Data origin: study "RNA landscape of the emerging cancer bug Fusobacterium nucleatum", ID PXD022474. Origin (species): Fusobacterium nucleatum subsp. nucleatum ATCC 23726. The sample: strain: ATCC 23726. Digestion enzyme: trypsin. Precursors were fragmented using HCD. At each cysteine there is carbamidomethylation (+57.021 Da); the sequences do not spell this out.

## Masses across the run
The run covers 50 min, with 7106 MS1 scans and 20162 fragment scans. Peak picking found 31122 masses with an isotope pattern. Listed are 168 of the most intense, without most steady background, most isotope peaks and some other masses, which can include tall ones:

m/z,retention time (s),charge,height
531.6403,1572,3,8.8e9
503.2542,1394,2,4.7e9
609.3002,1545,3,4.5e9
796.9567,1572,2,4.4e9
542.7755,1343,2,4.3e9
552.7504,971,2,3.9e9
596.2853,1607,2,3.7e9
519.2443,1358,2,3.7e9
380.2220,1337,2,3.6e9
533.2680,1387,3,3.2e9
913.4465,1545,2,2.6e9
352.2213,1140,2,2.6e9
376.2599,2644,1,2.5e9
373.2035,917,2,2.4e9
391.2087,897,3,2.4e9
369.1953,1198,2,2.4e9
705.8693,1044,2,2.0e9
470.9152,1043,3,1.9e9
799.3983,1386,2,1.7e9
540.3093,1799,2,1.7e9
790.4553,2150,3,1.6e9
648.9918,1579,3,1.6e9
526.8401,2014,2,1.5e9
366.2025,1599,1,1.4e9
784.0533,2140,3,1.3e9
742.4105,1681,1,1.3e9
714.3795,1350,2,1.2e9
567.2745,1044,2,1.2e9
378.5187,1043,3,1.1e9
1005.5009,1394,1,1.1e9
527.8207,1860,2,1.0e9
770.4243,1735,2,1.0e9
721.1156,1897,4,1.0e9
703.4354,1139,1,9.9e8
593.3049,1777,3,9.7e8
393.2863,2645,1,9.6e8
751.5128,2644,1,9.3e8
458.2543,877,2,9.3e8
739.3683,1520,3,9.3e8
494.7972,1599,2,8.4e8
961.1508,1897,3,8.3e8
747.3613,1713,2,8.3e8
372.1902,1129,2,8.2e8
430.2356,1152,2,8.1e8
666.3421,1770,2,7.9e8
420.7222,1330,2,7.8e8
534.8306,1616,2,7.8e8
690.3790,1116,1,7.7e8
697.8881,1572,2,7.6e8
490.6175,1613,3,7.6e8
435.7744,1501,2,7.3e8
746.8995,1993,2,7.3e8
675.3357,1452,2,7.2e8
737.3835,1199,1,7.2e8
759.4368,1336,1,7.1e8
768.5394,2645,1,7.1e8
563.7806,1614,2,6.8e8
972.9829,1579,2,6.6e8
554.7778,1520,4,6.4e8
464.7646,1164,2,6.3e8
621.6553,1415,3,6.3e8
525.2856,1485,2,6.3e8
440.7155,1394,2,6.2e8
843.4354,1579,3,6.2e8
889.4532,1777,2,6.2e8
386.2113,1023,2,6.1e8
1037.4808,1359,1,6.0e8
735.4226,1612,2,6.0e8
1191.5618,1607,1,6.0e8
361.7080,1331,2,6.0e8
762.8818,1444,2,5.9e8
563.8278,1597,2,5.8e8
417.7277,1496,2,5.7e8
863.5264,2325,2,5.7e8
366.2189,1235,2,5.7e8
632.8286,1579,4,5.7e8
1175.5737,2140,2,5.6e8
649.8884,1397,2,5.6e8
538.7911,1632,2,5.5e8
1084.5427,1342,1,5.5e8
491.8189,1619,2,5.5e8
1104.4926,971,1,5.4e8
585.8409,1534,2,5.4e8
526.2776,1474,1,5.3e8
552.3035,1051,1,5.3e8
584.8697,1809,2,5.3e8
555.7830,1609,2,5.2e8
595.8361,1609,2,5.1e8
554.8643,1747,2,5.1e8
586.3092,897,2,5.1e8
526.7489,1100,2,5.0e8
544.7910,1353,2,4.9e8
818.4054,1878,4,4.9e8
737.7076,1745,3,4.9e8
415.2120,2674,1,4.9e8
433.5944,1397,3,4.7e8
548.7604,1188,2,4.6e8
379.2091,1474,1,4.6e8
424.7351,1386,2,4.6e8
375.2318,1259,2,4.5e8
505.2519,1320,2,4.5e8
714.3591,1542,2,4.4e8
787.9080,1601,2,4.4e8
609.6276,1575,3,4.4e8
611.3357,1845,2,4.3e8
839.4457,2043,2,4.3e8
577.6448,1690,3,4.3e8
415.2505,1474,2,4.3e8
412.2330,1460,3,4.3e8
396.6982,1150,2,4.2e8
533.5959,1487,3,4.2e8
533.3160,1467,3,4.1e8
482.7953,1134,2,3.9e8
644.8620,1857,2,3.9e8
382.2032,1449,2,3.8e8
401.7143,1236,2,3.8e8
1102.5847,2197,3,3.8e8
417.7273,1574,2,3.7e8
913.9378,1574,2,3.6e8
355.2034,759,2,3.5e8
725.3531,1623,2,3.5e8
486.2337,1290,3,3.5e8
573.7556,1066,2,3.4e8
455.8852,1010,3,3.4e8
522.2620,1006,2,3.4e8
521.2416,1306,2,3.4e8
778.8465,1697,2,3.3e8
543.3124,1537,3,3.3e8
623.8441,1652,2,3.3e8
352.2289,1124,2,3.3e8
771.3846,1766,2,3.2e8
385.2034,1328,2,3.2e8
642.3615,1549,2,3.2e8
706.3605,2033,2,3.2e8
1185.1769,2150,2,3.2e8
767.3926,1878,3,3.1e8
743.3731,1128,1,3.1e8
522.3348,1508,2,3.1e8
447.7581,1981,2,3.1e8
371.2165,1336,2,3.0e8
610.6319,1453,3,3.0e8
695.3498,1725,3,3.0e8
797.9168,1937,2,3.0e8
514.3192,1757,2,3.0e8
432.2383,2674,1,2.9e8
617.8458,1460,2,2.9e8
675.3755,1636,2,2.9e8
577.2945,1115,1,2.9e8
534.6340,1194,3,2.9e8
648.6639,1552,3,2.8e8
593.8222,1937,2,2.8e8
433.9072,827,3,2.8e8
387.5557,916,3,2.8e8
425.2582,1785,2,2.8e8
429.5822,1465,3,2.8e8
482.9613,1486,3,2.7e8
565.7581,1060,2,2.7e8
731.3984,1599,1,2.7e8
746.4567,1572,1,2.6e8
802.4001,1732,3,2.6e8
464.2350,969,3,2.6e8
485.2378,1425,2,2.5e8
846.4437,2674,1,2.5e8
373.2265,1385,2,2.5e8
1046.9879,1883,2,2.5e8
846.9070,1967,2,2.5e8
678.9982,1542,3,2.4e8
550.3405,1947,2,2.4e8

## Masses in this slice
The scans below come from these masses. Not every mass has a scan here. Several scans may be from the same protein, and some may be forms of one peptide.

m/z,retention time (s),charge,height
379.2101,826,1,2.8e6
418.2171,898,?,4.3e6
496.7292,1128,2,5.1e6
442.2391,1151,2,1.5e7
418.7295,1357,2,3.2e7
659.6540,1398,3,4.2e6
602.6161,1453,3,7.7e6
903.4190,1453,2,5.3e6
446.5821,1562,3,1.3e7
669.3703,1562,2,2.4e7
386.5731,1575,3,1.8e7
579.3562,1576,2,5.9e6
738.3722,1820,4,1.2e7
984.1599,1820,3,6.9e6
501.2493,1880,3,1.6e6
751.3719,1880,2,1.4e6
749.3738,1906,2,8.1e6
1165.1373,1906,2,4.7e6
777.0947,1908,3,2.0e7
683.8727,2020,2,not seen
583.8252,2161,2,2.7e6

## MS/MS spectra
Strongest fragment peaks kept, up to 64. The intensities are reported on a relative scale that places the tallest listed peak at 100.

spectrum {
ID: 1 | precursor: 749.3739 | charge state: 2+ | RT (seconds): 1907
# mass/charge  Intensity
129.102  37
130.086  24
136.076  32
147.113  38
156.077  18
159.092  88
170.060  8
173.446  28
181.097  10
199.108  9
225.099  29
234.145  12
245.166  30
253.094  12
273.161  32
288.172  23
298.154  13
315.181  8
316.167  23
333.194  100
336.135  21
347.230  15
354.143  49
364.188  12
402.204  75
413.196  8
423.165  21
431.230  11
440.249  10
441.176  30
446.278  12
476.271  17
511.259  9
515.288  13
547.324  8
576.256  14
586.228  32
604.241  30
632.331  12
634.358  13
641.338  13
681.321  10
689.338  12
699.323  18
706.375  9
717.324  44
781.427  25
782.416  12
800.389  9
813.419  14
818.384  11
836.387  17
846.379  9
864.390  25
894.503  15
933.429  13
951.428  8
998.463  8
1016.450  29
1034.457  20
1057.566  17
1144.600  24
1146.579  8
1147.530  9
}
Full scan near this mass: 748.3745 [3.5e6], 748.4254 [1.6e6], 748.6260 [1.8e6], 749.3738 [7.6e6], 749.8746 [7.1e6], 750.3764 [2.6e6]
Call: TDHSYIFSTIWK (99%)
Interpreted peaks: 129.102: y1-H2O+ | 130.086: y1-NH3+ | 136.076: Y immonium | 147.113: y1+ | 159.092: W immonium | 225.099: int HS | 253.094: int DH | 315.181: y2-H2O+ | 316.167: y2-NH3+ | 333.194: y2+ | 336.135: b3-H2O+ | 354.143: b3+ | 364.188: int SYI | 423.165: b4-H2O+ | 441.176: b4+ | 446.278: y3+ | 511.259: int SYIF | 547.324: y4+ | 586.228: b5-H2O+ | 604.241: b5+ | 632.331: y10-H2O++ | 634.358: y5+ | 641.338: y10++ | 699.323: b6-H2O+ | 717.324: b6+ | 781.427: y6+ | 846.379: b7-H2O+ | 864.390: b7+ | 894.503: y7+ | 951.428: b8+ | 1034.457: b9-H2O+ | 1057.566: y8+ | 1144.600: y9+ | 1147.530: b10-H2O+

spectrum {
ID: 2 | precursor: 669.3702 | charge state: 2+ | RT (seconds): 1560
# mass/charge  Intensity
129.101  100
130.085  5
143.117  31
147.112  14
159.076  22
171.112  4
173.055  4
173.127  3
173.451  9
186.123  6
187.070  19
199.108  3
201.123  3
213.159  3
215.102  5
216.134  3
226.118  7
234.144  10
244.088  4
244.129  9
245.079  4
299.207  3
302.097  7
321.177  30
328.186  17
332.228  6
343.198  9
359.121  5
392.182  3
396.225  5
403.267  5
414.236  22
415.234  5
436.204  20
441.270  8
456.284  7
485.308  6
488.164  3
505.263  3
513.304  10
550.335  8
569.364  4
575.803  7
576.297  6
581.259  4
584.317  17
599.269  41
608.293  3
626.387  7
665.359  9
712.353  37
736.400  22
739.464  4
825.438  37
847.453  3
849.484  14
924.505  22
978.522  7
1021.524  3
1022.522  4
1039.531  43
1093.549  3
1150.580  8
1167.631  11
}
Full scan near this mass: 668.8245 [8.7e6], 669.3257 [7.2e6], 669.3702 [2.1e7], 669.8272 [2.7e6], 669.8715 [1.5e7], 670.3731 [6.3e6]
Call: GIKDVIIYDSSK (99%)
Interpreted peaks: 129.101: y1-H2O+ | 130.085: y1-NH3+ | 143.117: a2+ | 147.112: y1+ | 171.112: b2+ | 213.159: int VI | 215.102: int DV | 216.134: y2-H2O+ | 234.144: y2+ | 244.129: int KD | 299.207: b3+ | 321.177: y3+ | 328.186: int DVI | 343.198: int KDV | 392.182: int IYD | 396.225: b4-H2O+ | 414.236: b4+ | 436.204: y4+ | 441.270: int DVII | 456.284: int IKDV | 485.308: a5+ | 505.263: int IIYD | 513.304: b5+ | 575.803: y10-NH3++ | 581.259: y5-H2O+ | 584.317: y10++ | 599.269: y5+ | 626.387: b6+ | 712.353: y6+ | 739.464: b7+ | 825.438: y7+ | 924.505: y8+ | 1021.524: y9-H2O+ | 1022.522: y9-H2O+ isotope | 1039.531: y9+ | 1167.631: y10+

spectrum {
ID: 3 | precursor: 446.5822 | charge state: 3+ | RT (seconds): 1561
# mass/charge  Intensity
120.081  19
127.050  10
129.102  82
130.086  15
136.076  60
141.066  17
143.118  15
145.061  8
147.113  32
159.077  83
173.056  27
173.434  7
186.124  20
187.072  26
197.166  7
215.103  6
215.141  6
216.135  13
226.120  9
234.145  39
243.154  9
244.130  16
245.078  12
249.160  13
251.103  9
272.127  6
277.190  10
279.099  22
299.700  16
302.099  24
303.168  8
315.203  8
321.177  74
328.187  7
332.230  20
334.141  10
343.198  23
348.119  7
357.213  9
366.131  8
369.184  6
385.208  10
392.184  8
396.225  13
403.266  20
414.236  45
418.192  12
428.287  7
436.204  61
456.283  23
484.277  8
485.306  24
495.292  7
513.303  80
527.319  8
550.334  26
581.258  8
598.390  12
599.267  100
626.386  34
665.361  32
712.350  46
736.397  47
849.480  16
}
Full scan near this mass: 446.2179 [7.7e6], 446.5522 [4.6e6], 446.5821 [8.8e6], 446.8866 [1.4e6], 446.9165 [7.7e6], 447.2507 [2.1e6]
Same neutral mass as scan 2, at another charge and at about the same time. Shared peaks include scan 2's b5+, b6+, y1+, y2+, y3+, y4+, y5+ and y6+.
Call: GIKDVIIYDSSK (99%)
Interpreted peaks: 129.102: y1-H2O+ | 130.086: y1-NH3+ | 136.076: Y immonium | 143.118: a2+ | 147.113: y1+ | 215.103: int DV | 216.135: y2-H2O+ | 234.145: y2+ | 244.130: int KD | 251.103: int YD-CO | 279.099: int YD | 303.168: y3-H2O+ | 321.177: y3+ | 328.187: int DVI | 343.198: int KDV | 348.119: int YDS-H2O | 357.213: int IKD | 366.131: int YDS | 392.184: int IYD | 396.225: b4-H2O+ | 414.236: b4+ | 418.192: y4-H2O+ | 436.204: y4+ | 456.283: int IKDV | 485.306: a5+ | 495.292: b5-H2O+ | 513.303: b5+ | 581.258: y5-H2O+ | 598.390: a6+ | 599.267: y5+ | 626.386: b6+ | 712.350: y6+
Probable co-eluting peptide: DAGDELADFAGKK, charge 3, m/z 446.22; its peaks: 187.072: b2+ | 332.230: y3+ | 403.266: y4+ | 550.334: y5+ | 665.361: y6+ | 736.397: y7+ | 849.480: y8+

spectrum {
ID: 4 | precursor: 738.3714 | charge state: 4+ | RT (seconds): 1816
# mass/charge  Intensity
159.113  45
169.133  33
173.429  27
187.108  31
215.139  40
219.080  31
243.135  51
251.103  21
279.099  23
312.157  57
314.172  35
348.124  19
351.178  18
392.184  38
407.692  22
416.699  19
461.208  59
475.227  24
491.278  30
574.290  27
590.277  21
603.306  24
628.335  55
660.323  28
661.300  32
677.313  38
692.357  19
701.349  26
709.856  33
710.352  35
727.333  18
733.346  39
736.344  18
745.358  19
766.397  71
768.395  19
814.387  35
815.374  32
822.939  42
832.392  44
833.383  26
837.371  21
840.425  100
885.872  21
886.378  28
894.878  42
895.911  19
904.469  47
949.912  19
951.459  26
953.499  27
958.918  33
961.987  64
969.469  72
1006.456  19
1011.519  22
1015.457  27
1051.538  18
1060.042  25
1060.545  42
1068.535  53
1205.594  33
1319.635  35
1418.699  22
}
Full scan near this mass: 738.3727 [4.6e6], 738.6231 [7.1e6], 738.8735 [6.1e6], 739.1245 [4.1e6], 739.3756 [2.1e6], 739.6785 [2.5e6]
Call: IEAM[Oxidation]IGNSPVDYIIVNHVEPDHSGSIK (99%)
Interpreted peaks: 215.139: a2+ | 219.080: int AM[Oxidation] | 243.135: b2+ | 251.103: int DY-CO | 279.099: int DY | 312.157: int PVD | 314.172: b3+ | 348.124: int EAM[Oxidation] | 351.178: int VNH | 392.184: int DYI | 461.208: b4+ | 491.278: y5+ | 574.290: b5+ | 603.306: y11++ | 628.335: y6+ | 660.323: y12++ | 701.349: y13-NH3++ | 709.856: y13++ | 710.352: y13++ isotope | 745.358: b7+ | 766.397: y14++ | 768.395: b8-CH4SO+ | 814.387: b8-H2O+ | 822.939: y15++ | 832.392: b8+ | 840.425: y8+ | 904.469: y16++ | 951.459: y9-H2O+ | 961.987: y17++ | 969.469: y9+ | 1011.519: y18++ | 1051.538: y19-NH3++ | 1060.042: y19++ | 1060.545: y19++ isotope | 1068.535: y10+ | 1205.594: y11+ | 1319.635: y12+ | 1418.699: y13+

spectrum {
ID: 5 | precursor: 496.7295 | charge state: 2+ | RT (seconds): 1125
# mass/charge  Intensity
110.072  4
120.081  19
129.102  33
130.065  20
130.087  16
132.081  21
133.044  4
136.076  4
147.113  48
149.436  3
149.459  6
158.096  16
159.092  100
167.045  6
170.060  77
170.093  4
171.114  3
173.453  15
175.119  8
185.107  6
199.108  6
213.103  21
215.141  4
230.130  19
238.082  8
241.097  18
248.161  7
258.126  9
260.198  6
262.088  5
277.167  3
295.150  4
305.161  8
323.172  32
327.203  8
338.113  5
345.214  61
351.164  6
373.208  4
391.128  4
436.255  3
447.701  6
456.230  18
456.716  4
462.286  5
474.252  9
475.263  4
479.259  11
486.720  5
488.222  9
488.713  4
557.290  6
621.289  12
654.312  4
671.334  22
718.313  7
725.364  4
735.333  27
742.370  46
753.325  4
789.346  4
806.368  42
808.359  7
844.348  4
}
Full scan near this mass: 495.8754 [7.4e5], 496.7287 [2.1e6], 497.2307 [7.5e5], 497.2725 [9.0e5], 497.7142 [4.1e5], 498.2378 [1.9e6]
Call: WANM[Oxidation]EPTK (99%)
Interpreted peaks: 129.102: y1-H2O+ | 130.087: y1-NH3+ | 147.113: y1+ | 159.092: W immonium | 171.114: int PT-CO | 199.108: int PT | 230.130: a2+ | 248.161: y2+ | 258.126: b2+ | 327.203: y3-H2O+ | 345.214: y3+ | 391.128: int NM[Oxidation]E | 474.252: y4+ | 488.222: precursor-NH3++ | 557.290: y5-CH4SO+ | 621.289: y5+ | 671.334: y6-CH4SO+ | 718.313: y6-NH3+ | 735.333: y6+ | 742.370: y7-CH4SO+ | 789.346: y7-NH3+ | 806.368: y7+

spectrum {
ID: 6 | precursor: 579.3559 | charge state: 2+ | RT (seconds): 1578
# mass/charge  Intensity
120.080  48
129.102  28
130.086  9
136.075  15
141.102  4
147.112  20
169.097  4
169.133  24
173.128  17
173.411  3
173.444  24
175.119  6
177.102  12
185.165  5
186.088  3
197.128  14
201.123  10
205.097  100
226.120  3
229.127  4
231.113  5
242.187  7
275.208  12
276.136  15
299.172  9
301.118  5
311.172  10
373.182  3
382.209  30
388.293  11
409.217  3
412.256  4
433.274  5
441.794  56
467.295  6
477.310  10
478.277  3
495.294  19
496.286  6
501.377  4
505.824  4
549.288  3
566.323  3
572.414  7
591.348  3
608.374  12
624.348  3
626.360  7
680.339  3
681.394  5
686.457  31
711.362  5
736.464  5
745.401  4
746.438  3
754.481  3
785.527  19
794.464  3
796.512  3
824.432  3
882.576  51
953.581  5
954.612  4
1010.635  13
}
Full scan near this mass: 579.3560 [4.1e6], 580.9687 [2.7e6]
Call: FGAPVNAILKK (99%)
Interpreted peaks: 120.080: F immonium | 129.102: y1-H2O+ | 130.086: y1-NH3+ | 141.102: int AP-CO | 147.112: y1+ | 169.097: int AP | 169.133: int PV-CO | 177.102: a2+ | 186.088: int NA | 197.128: int PV | 205.097: b2+ | 226.120: int GAP | 242.187: int LK | 275.208: y2+ | 276.136: b3+ | 299.172: int NAI | 311.172: int PVN | 373.182: b4+ | 382.209: int APVN | 388.293: y3+ | 412.256: int NAIL | 433.274: y8-NH3++ | 441.794: y8++ | 477.310: y9++ | 495.294: int PVNAI | 501.377: y4+ | 505.824: y10++ | 572.414: y5+ | 608.374: int PVNAIL | 686.457: y6+ | 785.527: y7+ | 882.576: y8+ | 1010.635: y10+

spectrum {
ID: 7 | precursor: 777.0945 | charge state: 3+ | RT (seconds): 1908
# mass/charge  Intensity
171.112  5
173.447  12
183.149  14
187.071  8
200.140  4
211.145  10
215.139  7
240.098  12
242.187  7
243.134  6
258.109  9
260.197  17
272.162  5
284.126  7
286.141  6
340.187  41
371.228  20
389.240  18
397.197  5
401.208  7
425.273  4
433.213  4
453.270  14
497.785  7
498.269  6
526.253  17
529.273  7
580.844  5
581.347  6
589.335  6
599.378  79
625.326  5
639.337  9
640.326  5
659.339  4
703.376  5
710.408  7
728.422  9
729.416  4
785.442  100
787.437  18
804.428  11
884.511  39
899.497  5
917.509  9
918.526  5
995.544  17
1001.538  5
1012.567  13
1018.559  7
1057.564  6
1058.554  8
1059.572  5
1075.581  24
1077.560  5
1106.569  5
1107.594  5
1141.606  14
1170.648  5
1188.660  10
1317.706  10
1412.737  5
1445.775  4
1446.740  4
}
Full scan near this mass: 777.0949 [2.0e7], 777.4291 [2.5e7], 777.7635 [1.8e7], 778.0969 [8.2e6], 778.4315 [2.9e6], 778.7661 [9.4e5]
Call: IKEFANTLTGLEQVGEPIEIK (99%)
Interpreted peaks: 171.112: int GL | 183.149: int PI-CO | 187.071: int GE | 211.145: int PI | 215.139: int TL | 240.098: int EQ-H2O | 242.187: b2+ | 243.134: int LE | 258.109: int EQ | 260.197: y2+ | 272.162: int LTG | 284.126: int GEP | 286.141: int VGE | 340.187: int EPI | 371.228: b3+ | 389.240: y3+ | 453.270: int PIEI | 497.785: y9-H2O++ | 589.335: b5+ | 599.378: y5+ | 703.376: b6+ | 710.408: y6-H2O+ | 728.422: y6+ | 785.442: y7+ | 804.428: b7+ | 884.511: y8+ | 899.497: b8-H2O+ | 917.509: b8+ | 995.544: y9-NH3+ | 1001.538: b9-NH3+ | 1012.567: y9+ | 1018.559: b9+ | 1057.564: b10-H2O+ | 1058.554: b10-NH3+ | 1075.581: b10+ | 1141.606: y10+ | 1170.648: b11-H2O+ | 1188.660: b11+ | 1317.706: b12+ | 1445.775: b13+

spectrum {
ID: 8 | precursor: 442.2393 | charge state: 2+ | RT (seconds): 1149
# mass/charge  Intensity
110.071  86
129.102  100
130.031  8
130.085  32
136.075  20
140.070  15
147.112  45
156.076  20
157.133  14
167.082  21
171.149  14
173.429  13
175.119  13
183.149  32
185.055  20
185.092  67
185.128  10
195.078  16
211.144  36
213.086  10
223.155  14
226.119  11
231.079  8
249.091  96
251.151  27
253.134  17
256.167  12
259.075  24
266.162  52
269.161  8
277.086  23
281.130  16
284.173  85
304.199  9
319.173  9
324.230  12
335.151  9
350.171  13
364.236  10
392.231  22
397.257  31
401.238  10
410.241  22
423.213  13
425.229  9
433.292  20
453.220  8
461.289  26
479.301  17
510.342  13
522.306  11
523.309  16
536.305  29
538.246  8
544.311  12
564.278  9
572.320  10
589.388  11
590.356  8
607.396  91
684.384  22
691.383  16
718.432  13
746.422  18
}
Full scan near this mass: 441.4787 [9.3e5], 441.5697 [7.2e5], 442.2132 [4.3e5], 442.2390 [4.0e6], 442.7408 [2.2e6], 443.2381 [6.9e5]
Call: M[Oxidation]EPLLHK (99%)
Interpreted peaks: 110.071: H immonium | 129.102: y1-H2O+ | 130.085: y1-NH3+ | 147.112: y1+ | 213.086: b2-CH4SO+ | 249.091: a2+ | 259.075: b2-H2O+ | 266.162: y2-H2O+ | 277.086: b2+ | 284.173: y2+ | 304.199: y5++ | 324.230: int PLL | 364.236: int LLH | 397.257: y3+ | 410.241: precursor-CH4SO++ | 461.289: int PLLH | 510.342: y4+ | 536.305: b5-CH4SO+ | 607.396: y5+ | 718.432: y6-H2O+

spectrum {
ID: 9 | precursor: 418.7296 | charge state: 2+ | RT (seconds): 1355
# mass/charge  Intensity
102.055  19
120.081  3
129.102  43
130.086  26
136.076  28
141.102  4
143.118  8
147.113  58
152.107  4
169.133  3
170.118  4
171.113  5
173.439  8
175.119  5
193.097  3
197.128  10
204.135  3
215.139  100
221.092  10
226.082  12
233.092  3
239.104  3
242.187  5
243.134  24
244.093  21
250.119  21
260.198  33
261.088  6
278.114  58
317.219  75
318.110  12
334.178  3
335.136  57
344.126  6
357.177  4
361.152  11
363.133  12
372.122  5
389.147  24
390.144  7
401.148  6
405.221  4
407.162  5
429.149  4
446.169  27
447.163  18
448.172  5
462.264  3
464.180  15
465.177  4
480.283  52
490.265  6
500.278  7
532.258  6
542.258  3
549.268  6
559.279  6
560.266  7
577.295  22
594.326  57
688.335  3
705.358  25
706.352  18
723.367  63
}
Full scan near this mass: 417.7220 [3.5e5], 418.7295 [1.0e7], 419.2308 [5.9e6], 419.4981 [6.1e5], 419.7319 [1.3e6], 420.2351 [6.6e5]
Call: LENYGLK (99%)
Interpreted peaks: 102.055: E immonium | 129.102: y1-H2O+ | 130.086: y1-NH3+ | 136.076: Y immonium | 143.118: int GL-CO | 147.113: y1+ | 171.113: int GL | 193.097: int YG-CO | 215.139: a2+ | 221.092: int YG | 226.082: int EN-H2O | 242.187: y2-H2O+ | 243.134: b2+ | 244.093: int EN | 250.119: int NY-CO | 260.198: y2+ | 278.114: int NY | 317.219: y3+ | 334.178: int YGL | 335.136: int NYG | 357.177: b3+ | 464.180: int ENYG | 480.283: y4+ | 577.295: y5-NH3+ | 594.326: y5+ | 705.358: y6-H2O+ | 723.367: y6+

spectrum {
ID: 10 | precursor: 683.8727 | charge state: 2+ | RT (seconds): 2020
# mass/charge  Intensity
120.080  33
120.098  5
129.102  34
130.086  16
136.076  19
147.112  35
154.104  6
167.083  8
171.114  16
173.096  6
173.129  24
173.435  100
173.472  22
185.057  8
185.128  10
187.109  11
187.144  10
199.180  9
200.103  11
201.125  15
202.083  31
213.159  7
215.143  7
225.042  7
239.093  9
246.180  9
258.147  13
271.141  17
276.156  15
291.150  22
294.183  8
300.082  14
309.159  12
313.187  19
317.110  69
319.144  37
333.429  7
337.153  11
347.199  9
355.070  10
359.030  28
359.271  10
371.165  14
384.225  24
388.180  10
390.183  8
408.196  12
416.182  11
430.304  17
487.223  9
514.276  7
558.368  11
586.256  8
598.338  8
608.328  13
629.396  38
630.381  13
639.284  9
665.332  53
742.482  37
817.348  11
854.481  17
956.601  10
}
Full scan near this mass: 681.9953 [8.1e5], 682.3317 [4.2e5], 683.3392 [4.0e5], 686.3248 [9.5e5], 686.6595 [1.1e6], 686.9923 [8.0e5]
Call: none found

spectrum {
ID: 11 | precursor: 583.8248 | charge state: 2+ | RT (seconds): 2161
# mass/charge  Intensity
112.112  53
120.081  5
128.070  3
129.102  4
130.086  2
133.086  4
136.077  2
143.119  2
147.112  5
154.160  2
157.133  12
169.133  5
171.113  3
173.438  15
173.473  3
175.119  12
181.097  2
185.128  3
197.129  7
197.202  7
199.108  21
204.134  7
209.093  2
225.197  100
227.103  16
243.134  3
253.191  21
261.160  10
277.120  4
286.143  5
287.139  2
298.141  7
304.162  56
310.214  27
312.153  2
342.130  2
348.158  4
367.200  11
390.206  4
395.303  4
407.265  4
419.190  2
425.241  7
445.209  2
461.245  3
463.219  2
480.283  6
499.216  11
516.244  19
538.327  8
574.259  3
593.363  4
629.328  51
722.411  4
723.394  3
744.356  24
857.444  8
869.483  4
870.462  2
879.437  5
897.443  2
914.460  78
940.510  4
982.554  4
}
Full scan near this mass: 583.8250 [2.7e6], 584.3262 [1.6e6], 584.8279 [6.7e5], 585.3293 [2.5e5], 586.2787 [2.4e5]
Call: [Delta:H(2)C(2)]-LLGLDLPDER (85%)
Interpreted peaks: 112.112: a1+ | 143.119: int LG-CO | 171.113: int LG | 175.119: y1+ | 225.197: a2+ | 253.191: b2+ | 286.143: int GLD | 287.139: y2-NH3+ | 304.162: y2+ | 310.214: b3+ | 342.130: int PDE | 419.190: y3+ | 499.216: y4-NH3+ | 516.244: y4+ | 538.327: b5+ | 629.328: y5+ | 744.356: y6+ | 857.444: y7+ | 897.443: y8-NH3+ | 914.460: y8+

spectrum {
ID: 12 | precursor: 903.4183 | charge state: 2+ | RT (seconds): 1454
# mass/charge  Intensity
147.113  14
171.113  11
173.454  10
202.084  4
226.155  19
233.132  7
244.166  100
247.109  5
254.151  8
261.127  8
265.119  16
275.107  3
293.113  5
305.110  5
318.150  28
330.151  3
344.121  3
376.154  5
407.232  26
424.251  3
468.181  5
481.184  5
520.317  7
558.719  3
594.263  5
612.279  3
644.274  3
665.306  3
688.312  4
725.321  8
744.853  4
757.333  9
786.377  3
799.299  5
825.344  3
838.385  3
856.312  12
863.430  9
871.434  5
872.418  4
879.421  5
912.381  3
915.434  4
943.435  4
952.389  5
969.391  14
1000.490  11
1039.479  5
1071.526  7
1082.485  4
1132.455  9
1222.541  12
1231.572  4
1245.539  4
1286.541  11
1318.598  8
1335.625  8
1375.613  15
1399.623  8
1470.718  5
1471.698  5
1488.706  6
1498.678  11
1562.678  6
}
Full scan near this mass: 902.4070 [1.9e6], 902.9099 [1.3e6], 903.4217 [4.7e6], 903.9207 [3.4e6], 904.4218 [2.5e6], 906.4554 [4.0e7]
Call: GLM[Oxidation]LGSCAHNNDIYPK (99%)
Interpreted peaks: 147.113: y1+ | 171.113: b2+ | 226.155: y2-H2O+ | 233.132: int LM[Oxidation]-CO | 244.166: y2+ | 254.151: b3-CH4SO+ | 261.127: int LM[Oxidation] | 318.150: b3+ | 344.121: int NND | 407.232: y3+ | 481.184: int HNND | 520.317: y4+ | 688.312: y12++ | 744.853: y13++ | 863.430: y7+ | 879.421: b9-CH4SO+ | 1000.490: y8+ | 1071.526: y9+ | 1222.541: b12-CH4SO+ | 1231.572: y10+ | 1286.541: b12+ | 1318.598: y11+ | 1335.625: b13-CH4SO+ | 1375.613: y12+ | 1399.623: b13+ | 1488.706: y13+ | 1498.678: b14-CH4SO+ | 1562.678: b14+

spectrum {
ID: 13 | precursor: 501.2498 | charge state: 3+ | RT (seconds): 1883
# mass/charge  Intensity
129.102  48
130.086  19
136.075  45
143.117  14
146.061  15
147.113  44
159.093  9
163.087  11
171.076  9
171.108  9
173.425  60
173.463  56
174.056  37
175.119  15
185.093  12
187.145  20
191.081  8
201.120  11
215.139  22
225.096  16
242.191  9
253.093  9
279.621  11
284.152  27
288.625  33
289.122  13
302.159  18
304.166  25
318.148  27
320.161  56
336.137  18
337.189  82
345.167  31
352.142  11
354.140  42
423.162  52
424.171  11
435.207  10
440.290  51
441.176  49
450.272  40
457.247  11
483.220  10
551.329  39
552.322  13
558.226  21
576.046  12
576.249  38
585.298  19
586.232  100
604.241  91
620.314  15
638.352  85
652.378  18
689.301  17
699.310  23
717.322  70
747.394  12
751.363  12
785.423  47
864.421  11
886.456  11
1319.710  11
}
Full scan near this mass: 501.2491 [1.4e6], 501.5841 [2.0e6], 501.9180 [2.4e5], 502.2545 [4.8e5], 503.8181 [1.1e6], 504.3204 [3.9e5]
Compared with scan 1, this peptide measures about 3.99 Da heavier. The peaks in common include that scan's b3+, b4+, b5+, b6+ and y1+. Shifted by that mass: scan 1's y2+ to 337.189, y3+ to 450.272, y4+ to 551.329, y5+ to 638.352, y6+ to 785.423.
Call: TDHSYIFSTIW[Trp->Kynurenin]K (90%)
Interpreted peaks: 129.102: y1-H2O+ | 130.086: y1-NH3+ | 136.075: Y immonium | 147.113: y1+ | 159.093: W immonium | 187.145: int TI-CO | 215.139: int TI | 253.093: int DH | 304.166: int IW[Trp->Kynurenin] | 320.161: y2-NH3+ | 336.137: b3-H2O+ | 337.189: y2+ | 354.140: b3+ | 423.162: b4-H2O+ | 441.176: b4+ | 450.272: y3+ | 551.329: y4+ | 586.232: b5-H2O+ | 604.241: b5+ | 638.352: y5+ | 699.310: b6-H2O+ | 717.322: b6+ | 785.423: y6+

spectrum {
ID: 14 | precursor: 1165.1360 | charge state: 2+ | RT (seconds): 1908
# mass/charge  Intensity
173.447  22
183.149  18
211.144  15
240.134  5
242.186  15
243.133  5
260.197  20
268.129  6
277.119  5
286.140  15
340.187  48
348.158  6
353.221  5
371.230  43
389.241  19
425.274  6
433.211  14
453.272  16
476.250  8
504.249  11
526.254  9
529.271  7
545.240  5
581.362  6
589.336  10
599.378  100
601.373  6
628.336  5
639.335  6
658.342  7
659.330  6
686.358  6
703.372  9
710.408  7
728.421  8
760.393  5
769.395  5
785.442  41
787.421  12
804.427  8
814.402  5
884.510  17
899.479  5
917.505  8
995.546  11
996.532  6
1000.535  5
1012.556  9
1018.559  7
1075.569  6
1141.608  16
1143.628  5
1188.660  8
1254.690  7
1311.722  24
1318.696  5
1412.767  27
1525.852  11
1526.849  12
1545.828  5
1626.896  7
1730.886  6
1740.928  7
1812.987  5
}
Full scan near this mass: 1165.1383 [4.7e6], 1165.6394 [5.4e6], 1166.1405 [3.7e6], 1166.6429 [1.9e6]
The same neutral mass as scan 7, in a different charge state and at about the same time. Recurring here: scan 7's y2+, y3+, y5+, y6+, y7+, y8+, y9+ and y10+.
Call: IKEFANTLTGLEQVGEPIEIK (99%)
Interpreted peaks: 183.149: int PI-CO | 211.144: int PI | 242.186: b2+ | 243.133: int LE | 260.197: y2+ | 268.129: int VGE-H2O | 277.119: int EF | 286.140: int VGE | 340.187: int EPI | 348.158: int EFA | 353.221: b3-H2O+ | 371.230: b3+ | 389.241: y3+ | 453.272: int PIEI | 476.250: int KEFA | 581.362: y5-H2O+ | 589.336: b5+ | 599.378: y5+ | 686.358: b6-NH3+ | 703.372: b6+ | 710.408: y6-H2O+ | 728.421: y6+ | 785.442: y7+ | 804.427: b7+ | 884.510: y8+ | 917.505: b8+ | 995.546: y9-NH3+ | 1000.535: b9-H2O+ | 1012.556: y9+ | 1018.559: b9+ | 1075.569: b10+ | 1141.608: y10+ | 1188.660: b11+ | 1254.690: y11+ | 1311.722: y12+ | 1412.767: y13+ | 1525.852: y14+ | 1526.849: y14+ isotope | 1626.896: y15+ | 1730.886: b16+ | 1740.928: y16+

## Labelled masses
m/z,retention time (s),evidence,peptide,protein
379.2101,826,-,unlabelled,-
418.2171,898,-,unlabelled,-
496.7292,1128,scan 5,WANM[Oxidation]EPTK,fprA
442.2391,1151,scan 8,M[Oxidation]EPLLHK,fprA
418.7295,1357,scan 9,LENYGLK,fprA
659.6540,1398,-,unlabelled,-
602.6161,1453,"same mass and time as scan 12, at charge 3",GLM[Oxidation]LGSCAHNNDIYPK,fprA
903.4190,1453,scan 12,GLM[Oxidation]LGSCAHNNDIYPK,fprA
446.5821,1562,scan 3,GIKDVIIYDSSK,fprA
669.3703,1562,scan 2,GIKDVIIYDSSK,fprA
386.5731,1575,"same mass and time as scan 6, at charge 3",FGAPVNAILKK,fprA
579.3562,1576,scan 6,FGAPVNAILKK,fprA
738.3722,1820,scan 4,IEAM[Oxidation]IGNSPVDYIIVNHVEPDHSGSIK,fprA
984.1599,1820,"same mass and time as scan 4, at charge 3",IEAM[Oxidation]IGNSPVDYIIVNHVEPDHSGSIK,fprA
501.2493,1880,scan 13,TDHSYIFSTIW[Trp->Kynurenin]K,fprA
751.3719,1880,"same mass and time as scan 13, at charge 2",TDHSYIFSTIW[Trp->Kynurenin]K,fprA
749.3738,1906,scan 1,TDHSYIFSTIWK,fprA
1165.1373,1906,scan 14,IKEFANTLTGLEQVGEPIEIK,fprA
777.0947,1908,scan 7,IKEFANTLTGLEQVGEPIEIK,fprA
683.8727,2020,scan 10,unlabelled,-
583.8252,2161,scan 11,[Delta:H(2)C(2)]-LLGLDLPDER,fprA

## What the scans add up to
- Scans 1, 2, 3, 4, 5, 6, 7, 8, 9, 11, 12, 13 and 14: 10 peptides of Metallo-beta-lactamase domain protein (fprA, D5RFV7). These scans cover residues 64-90, 113-122, 204-214, 245-252, 281-304, 307-336 and 356-376 of its 403 residues.